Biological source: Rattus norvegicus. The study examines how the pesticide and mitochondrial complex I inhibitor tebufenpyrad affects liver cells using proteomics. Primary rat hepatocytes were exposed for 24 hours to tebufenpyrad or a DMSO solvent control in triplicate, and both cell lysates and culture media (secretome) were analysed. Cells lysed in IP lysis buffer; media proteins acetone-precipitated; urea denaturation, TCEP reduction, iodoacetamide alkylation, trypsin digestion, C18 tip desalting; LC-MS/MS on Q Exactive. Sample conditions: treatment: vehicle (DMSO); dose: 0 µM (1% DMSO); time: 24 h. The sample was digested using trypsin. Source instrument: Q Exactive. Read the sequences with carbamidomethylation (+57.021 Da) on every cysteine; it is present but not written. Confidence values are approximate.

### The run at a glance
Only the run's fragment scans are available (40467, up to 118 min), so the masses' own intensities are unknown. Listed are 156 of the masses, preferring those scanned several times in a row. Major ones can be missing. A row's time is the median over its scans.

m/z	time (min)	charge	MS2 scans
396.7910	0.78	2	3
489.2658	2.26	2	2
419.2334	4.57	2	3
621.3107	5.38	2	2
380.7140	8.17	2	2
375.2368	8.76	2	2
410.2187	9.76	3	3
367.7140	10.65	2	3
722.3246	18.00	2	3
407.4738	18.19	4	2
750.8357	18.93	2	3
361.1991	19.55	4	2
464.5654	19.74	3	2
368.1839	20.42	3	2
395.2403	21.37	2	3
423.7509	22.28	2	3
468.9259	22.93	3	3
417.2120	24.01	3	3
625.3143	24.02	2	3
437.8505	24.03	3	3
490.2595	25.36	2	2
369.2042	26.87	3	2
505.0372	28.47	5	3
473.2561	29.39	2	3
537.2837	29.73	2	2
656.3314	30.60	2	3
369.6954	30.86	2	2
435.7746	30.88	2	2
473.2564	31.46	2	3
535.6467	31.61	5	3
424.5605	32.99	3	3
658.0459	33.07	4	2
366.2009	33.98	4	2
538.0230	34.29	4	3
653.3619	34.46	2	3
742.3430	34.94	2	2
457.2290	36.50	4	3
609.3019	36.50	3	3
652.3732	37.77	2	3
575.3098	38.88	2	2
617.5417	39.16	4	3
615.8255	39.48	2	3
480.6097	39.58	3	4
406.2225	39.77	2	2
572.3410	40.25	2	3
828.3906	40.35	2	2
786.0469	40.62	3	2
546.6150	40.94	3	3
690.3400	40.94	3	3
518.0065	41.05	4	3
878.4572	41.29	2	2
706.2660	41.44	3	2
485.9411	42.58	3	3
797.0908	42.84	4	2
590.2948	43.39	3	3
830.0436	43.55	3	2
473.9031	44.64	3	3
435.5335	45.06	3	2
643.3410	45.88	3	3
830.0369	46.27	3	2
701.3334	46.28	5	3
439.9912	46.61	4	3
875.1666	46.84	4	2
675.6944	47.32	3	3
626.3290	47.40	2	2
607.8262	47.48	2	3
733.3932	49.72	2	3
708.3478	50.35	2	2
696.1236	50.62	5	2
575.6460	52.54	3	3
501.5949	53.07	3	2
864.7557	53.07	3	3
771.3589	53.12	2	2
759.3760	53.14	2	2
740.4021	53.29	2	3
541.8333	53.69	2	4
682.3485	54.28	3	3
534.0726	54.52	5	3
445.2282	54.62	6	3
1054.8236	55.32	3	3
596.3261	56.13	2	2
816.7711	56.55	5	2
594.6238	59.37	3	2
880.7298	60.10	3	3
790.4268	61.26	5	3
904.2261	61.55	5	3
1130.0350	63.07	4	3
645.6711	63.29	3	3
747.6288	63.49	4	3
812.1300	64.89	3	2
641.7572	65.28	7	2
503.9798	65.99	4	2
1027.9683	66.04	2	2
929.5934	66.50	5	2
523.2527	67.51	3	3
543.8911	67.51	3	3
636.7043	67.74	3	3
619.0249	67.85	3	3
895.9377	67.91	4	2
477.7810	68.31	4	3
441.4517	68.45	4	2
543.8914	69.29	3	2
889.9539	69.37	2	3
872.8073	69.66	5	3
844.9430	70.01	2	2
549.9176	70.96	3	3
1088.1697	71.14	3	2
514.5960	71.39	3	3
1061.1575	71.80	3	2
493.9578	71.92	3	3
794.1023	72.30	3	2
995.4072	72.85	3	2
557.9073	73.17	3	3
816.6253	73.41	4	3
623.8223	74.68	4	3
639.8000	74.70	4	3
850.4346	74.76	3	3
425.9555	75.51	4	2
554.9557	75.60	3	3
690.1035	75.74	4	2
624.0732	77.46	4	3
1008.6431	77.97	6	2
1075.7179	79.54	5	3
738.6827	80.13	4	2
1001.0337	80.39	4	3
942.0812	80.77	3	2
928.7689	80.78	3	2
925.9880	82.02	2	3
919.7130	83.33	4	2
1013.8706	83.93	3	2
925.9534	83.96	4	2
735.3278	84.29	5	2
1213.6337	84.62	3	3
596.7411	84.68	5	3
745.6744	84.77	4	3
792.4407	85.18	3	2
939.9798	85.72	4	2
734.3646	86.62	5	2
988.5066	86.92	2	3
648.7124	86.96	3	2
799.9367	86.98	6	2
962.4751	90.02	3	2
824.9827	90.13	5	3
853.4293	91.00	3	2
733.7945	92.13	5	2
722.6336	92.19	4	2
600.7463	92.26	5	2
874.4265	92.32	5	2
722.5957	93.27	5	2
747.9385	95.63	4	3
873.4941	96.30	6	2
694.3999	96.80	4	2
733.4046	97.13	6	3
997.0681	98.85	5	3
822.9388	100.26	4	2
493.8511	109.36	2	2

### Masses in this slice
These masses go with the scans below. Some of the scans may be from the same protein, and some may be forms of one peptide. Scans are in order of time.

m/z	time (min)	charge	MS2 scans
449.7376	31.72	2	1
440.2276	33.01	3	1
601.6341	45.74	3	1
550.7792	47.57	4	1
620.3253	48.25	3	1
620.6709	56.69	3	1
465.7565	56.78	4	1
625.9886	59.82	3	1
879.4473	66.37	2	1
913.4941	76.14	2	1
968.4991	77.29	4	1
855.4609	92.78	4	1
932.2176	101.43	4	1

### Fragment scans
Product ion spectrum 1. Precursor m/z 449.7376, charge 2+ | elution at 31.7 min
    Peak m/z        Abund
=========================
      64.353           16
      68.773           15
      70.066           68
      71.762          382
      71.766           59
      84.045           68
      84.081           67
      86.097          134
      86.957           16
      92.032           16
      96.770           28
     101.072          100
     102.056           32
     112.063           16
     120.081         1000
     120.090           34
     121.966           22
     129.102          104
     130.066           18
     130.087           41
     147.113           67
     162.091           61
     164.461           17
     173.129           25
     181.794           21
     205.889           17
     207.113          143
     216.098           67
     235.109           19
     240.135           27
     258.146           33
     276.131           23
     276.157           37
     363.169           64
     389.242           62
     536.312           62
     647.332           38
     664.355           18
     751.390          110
Interpretation: FSQFLEK
Conf.: 0.99
Fragment ions:
| m/z | ion |
|---|---|
| 84.05 | imm. E-H2O |
| 84.08 | imm. K-NH3 |
| 86.10 | imm. L/I |
| 101.07 | imm. Q |
| 102.06 | imm. E |
| 120.08 | imm. F |
| 129.10 | y1-H2O |
| 130.09 | y1-NH3 |
| 147.11 | y1 |
| 207.11 | a2 |
| 216.10 | int SQ |
| 235.11 | b2 |
| 258.15 | y2-H2O |
| 276.16 | y2 |
| 363.17 | b3 |
| 389.24 | y3 |
| 536.31 | y4 |

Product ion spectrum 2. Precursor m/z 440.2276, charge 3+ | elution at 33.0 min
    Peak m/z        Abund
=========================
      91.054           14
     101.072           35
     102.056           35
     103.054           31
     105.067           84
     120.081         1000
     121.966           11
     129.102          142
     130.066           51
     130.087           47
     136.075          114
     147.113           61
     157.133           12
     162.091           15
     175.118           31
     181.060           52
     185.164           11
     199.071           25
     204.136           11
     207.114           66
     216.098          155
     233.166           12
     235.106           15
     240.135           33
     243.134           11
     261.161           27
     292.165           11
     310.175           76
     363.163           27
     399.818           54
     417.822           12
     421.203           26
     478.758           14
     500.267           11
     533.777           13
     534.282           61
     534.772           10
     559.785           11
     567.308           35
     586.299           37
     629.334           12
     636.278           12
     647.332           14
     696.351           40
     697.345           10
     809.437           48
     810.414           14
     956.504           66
Compared with scan 1, the neutral mass is about 420.20 Da heavier. The peaks in common include that scan's b2, b3 and y1. Moved by the same mass: scan 1's y2 to 696.35 (y5 here), y3 to 809.44 (y6 here), y4 to 956.50 (y7 here).
Interpretation: FSQFLEKEYK
Conf.: 0.99
Fragment ions:
| m/z | ion |
|---|---|
| 101.07 | imm. Q |
| 102.06 | imm. E |
| 120.08 | imm. F |
| 129.10 | y1-H2O |
| 130.09 | y1-NH3 |
| 136.08 | imm. Y |
| 147.11 | y1 |
| 207.11 | a2 |
| 216.10 | int SQ |
| 235.11 | b2 |
| 243.13 | int LE |
| 292.17 | y2-H2O |
| 310.18 | y2 |
| 363.16 | b3 |
| 421.20 | y3-H2O |
| 478.76 | y7 2+ |
| 500.27 | int LEKE |
| 533.78 | y8-H2O 2+ |
| 534.28 | y8-NH3 2+ |
| 567.31 | y4 |
| 586.30 | y9 2+ |
| 696.35 | y5 |
| 809.44 | y6 |
| 956.50 | y7 |

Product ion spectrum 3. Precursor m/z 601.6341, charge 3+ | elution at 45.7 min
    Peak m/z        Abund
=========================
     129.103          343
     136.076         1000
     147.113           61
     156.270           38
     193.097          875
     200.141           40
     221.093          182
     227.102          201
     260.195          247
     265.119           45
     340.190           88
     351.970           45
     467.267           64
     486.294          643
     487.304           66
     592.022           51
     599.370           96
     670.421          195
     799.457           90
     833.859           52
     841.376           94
Interpretation: GYEAKEYYEALPELK
Conf.: 0.99
Fragment ions:
| m/z | ion |
|---|---|
| 129.10 | y1-H2O |
| 136.08 | imm. Y |
| 147.11 | y1 |
| 193.10 | a2 |
| 200.14 | int AK |
| 221.09 | b2 |
| 227.10 | int PE |
| 260.20 | y2 |
| 340.19 | int LPE |
| 486.29 | y4 |
| 599.37 | y5 |
| 670.42 | y6 |
| 799.46 | y7 |
| 841.38 | b7 |

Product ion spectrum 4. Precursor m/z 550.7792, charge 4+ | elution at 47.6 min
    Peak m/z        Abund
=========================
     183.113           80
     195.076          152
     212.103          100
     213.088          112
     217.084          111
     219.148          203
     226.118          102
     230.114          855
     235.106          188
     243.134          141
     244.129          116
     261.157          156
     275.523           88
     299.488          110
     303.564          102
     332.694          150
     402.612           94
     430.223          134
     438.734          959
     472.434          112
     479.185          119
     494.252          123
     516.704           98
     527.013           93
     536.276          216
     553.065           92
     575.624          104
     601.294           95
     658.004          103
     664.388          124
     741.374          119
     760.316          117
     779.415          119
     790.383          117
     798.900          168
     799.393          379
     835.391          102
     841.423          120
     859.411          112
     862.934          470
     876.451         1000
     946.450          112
Interpretation: TQVFKDFSELEPDKFQNK
Conf.: 0.90
Fragment ions:
| m/z | ion |
|---|---|
| 212.10 | b2-H2O |
| 213.09 | b2-NH3 |
| 217.08 | int SE |
| 230.11 | b2 |
| 243.13 | int EL |
| 244.13 | y2-NH3 |
| 261.16 | y2 |
| 332.69 | y5 2+ |
| 430.22 | y7-NH3 2+ |
| 438.73 | y7 2+ |
| 494.25 | y8-H2O 2+ |
| 575.62 | y14 3+ |
| 664.39 | y5 |
| 741.37 | y12 2+ |
| 779.42 | y6 |
| 862.93 | y14 2+ |
| 876.45 | y7 |

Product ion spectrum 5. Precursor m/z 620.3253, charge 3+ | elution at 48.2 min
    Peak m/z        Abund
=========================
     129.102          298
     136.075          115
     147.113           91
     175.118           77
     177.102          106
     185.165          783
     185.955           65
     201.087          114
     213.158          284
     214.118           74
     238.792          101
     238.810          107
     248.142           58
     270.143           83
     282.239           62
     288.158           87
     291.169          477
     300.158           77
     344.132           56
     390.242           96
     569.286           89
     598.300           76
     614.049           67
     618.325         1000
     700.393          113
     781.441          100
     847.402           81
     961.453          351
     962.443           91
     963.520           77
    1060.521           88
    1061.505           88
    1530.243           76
Interpretation: LVTSVAEVVNNDPMVGSK
Conf.: 0.99
Fragment ions:
| m/z | ion |
|---|---|
| 129.10 | y1-H2O |
| 147.11 | y1 |
| 185.17 | a2 |
| 201.09 | int AE |
| 213.16 | b2 |
| 288.16 | int VTS |
| 291.17 | y3 |
| 300.16 | int VAE |
| 344.13 | int DPM |
| 390.24 | y4 |
| 618.33 | y6 |
| 700.39 | b7 |
| 781.44 | b8-H2O |
| 847.40 | y8 |
| 961.45 | y9 |
| 1060.52 | y10 |

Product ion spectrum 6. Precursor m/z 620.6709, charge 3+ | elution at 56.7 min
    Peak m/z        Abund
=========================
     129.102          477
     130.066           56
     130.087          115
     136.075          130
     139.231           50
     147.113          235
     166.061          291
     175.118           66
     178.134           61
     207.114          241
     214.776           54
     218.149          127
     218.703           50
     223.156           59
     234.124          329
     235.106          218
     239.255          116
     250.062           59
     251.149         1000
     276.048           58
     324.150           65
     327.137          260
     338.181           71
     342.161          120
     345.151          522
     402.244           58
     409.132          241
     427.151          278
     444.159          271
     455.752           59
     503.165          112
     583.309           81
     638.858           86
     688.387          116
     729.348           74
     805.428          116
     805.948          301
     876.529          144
Interpretation: LHSFVGDDIFLREIAK
Conf.: 0.90
Fragment ions:
| m/z | ion |
|---|---|
| 129.10 | y1-H2O |
| 130.09 | y1-NH3 |
| 147.11 | y1 |
| 218.15 | y2 |
| 223.16 | a2 |
| 234.12 | b4-H2O 2+ |
| 251.15 | b2 |
| 338.18 | b3 |
| 688.39 | y12 2+ |
| 805.43 | y14 2+ |
| 876.53 | y7 |

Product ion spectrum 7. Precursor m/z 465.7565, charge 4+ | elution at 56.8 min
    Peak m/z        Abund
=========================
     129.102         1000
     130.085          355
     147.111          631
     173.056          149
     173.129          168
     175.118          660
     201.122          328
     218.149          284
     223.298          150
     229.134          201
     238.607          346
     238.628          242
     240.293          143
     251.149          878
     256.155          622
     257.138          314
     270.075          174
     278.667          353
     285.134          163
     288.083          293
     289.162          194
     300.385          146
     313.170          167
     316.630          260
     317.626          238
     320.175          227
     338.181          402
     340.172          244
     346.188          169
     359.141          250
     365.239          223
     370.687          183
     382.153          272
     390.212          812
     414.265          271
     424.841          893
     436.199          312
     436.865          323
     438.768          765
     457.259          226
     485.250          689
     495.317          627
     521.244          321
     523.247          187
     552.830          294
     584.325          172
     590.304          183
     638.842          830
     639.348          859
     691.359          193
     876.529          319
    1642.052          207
Same neutral mass as scan 6, in a different charge state and at about the same time. Recurring here: that scan's b2, b3, y1, y2 and y7.
Interpretation: LHSFVGDDIFLREIAK
Conf.: 0.99
Fragment ions:
| m/z | ion |
|---|---|
| 129.10 | y1-H2O |
| 130.09 | y1-NH3 |
| 147.11 | y1 |
| 201.12 | y2-NH3 |
| 218.15 | y2 |
| 251.15 | b2 |
| 288.08 | int GDD |
| 320.18 | b3-H2O |
| 338.18 | b3 |
| 365.24 | y6 2+ |
| 436.20 | b8 2+ |
| 438.77 | y7 2+ |
| 485.25 | b4 |
| 495.32 | y8 2+ |
| 552.83 | y9 2+ |
| 584.33 | b5 |
| 638.84 | y11 2+ |
| 639.35 | y11 2+ isotope |
| 876.53 | y7 |

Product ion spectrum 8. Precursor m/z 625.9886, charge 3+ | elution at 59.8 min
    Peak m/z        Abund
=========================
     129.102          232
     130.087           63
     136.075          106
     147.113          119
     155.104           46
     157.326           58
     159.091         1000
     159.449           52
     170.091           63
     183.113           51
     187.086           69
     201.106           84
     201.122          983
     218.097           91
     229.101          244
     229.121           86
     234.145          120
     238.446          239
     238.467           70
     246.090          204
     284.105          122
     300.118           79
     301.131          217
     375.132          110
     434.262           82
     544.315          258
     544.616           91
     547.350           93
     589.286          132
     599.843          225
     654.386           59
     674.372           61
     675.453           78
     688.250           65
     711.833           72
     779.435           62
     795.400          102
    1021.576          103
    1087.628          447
Interpretation: DIWNMEPSDLKISLSK
Conf.: 0.99
Fragment ions:
| m/z | ion |
|---|---|
| 129.10 | y1-H2O |
| 130.09 | y1-NH3 |
| 147.11 | y1 |
| 159.09 | imm. W |
| 201.12 | a2 |
| 218.10 | int NM-CO |
| 229.12 | b2 |
| 234.15 | y2 |
| 246.09 | int NM |
| 300.12 | int PSD |
| 301.13 | int WN |
| 375.13 | int NME |
| 434.26 | y4 |
| 544.32 | y10 2+ |
| 547.35 | y5 |
| 599.84 | y11-H2O 2+ |
| 654.39 | int PSDLKI |
| 674.37 | y12 2+ |
| 675.45 | y6 |
| 1087.63 | y10 |

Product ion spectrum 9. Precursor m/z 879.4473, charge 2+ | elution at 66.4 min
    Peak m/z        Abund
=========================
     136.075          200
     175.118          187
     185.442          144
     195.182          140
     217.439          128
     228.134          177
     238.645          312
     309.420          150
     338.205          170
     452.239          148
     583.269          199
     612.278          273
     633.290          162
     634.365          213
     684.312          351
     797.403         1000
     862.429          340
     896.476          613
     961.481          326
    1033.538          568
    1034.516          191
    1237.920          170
Interpretation: [Gln->pyro-Glu]-QLLNCLHVITMYNR
Conf.: 0.99
Fragment ions:
| m/z | ion |
|---|---|
| 136.08 | imm. Y |
| 175.12 | y1 |
| 228.13 | int LN |
| 338.21 | b3 |
| 583.27 | y4 |
| 612.28 | b5 |
| 684.31 | y5 |
| 797.40 | y6 |
| 862.43 | b7 |
| 896.48 | y7 |
| 961.48 | b8 |
| 1033.54 | y8 |

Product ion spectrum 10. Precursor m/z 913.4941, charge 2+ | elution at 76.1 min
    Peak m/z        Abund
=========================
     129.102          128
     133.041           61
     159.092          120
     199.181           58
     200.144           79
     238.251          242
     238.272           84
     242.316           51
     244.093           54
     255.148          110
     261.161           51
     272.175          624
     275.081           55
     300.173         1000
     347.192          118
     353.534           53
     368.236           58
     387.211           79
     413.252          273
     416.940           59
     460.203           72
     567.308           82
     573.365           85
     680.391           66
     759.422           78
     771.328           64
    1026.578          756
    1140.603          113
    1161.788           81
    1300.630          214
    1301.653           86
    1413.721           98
Interpretation: WLLLCNPGLADLIAEK
Conf.: 0.90
Fragment ions:
| m/z | ion |
|---|---|
| 129.10 | y1-H2O |
| 133.04 | imm. C(cam) |
| 159.09 | imm. W |
| 272.18 | a2 |
| 275.08 | int CN |
| 300.17 | b2 |
| 347.19 | y3 |
| 413.25 | b3 |
| 567.31 | int PGLADL |
| 573.37 | y5 |
| 759.42 | y7 |
| 1026.58 | y10 |
| 1140.60 | y11 |
| 1413.72 | y13 |

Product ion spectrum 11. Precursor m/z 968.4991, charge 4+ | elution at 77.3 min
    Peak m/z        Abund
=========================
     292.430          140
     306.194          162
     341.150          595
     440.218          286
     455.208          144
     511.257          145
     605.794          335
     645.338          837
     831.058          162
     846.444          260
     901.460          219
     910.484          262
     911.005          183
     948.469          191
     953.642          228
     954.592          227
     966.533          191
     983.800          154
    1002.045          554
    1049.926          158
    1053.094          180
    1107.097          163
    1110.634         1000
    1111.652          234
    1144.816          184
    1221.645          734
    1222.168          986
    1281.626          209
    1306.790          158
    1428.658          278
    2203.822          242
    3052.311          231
Interpretation: FGSKDGVGTVFDAFPDQVAIQLNDTHPALAIPELMR isolated at M+1
Conf.: 0.60
Not ruled out: something unlisted 0.40
Fragment ions:
| m/z | ion |
|---|---|
| 605.79 | b12 2+ |
| 645.34 | y5 |
| 901.46 | y16-NH3 2+ |
| 948.47 | b10 |
| 966.53 | y17 2+ |
| 1002.05 | y18 2+ |
| 1107.10 | y20-NH3 2+ |
| 1110.63 | y10 |
| 1221.65 | y22 2+ |
| 1281.63 | b13 |
| 1428.66 | b14 |

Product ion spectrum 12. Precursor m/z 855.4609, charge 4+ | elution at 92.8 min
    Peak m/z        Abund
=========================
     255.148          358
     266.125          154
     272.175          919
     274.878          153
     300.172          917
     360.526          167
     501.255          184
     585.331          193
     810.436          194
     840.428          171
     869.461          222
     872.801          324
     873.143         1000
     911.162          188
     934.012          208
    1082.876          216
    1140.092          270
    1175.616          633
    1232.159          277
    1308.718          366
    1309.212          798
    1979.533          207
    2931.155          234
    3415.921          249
Interpretation: WLLLCNPGLADLIAEKIGEDYVKDLSQ[Deamidated]LTK isolated at M+2
Conf.: 0.55
Not ruled out: something unlisted 0.45
Fragment ions:
| m/z | ion |
|---|---|
| 272.18 | a2 |
| 300.17 | b2 |
| 869.46 | y15 2+ |
| 873.14 | y24 3+ |
| 911.16 | y25 3+ |
| 1140.09 | y20 2+ |
| 1175.62 | y21 2+ |
| 1232.16 | y22 2+ |
| 1309.21 | y24 2+ |

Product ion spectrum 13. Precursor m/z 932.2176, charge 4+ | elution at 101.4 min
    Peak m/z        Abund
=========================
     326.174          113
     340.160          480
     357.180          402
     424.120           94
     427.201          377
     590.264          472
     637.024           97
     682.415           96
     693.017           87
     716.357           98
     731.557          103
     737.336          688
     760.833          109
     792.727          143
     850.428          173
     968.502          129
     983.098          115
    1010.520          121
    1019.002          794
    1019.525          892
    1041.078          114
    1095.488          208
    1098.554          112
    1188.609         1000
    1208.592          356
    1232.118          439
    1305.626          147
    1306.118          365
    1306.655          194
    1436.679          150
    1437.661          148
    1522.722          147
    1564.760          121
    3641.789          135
Interpretation: LVIDQIDNGFFSPNQPDLFKDIINMLFYHDR isolated at M+1
Conf.: 0.80
Not ruled out: LVIDQIDN[Deamidated]GFFSPNQPDLFKDIINMLFYHDR 0.10
A deamidated peptide is hard to tell from a heavier isotope of the unmodified one.
Fragment ions, assuming the first:
| m/z | ion |
|---|---|
| 340.16 | int PNQ |
| 427.20 | y3 |
| 590.26 | y4 |
| 682.42 | b6 |
| 716.36 | int PDLFKD |
| 737.34 | y5 |
| 792.73 | y19 3+ |
| 850.43 | y6 |
| 968.50 | b9 |
| 1010.52 | y16-NH3 2+ |
| 1019.00 | y16 2+ |
| 1095.49 | y8 |
| 1098.55 | b10-NH3 |
| 1188.61 | y19 2+ |
| 1208.59 | y9 |
| 1232.12 | y20 2+ |
| 1305.63 | y21 2+ |
| 1306.12 | y21 2+ isotope |
| 1306.66 | b23-H2O 2+ |
| 1436.68 | y11 |

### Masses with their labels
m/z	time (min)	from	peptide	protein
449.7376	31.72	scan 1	FSQFLEK	Pygl
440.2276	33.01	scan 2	FSQFLEKEYK	Pygl
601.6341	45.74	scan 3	GYEAKEYYEALPELK	Pygl
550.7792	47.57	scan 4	TQVFKDFSELEPDKFQNK	Pygl
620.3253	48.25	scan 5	LVTSVAEVVNNDPMVGSK	Pygl
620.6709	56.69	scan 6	LHSFVGDDIFLREIAK	Pygl
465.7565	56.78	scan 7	LHSFVGDDIFLREIAK	Pygl
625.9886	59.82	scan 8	DIWNMEPSDLKISLSK	Pygl
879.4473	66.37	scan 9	[Gln->pyro-Glu]-QLLNCLHVITMYNR	Pygl
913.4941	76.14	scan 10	WLLLCNPGLADLIAEK	Pygl
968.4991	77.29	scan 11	FGSKDGVGTVFDAFPDQVAIQLNDTHPALAIPELMR isolated at M+1 (uncertain)	Pygl, if the peptide is right
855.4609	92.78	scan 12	WLLLCNPGLADLIAEKIGEDYVKDLSQ[Deamidated]LTK isolated at M+2 (uncertain)	Pygl, if the peptide is right
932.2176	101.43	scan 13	LVIDQIDNGFFSPNQPDLFKDIINMLFYHDR isolated at M+1 (uncertain)	Pygl

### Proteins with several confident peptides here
- Scans 1, 2, 3, 4, 5, 6, 7, 8, 9, 10 and 13: 10 peptides of Glycogen phosphorylase, liver form (Pygl, P09811). These scans cover residues 466-483, 492-507, 522-537, 546-555, 577-590, 623-640, 726-771 and 824-839 of its 850 residues. Scans 11 and 12 may belong here too.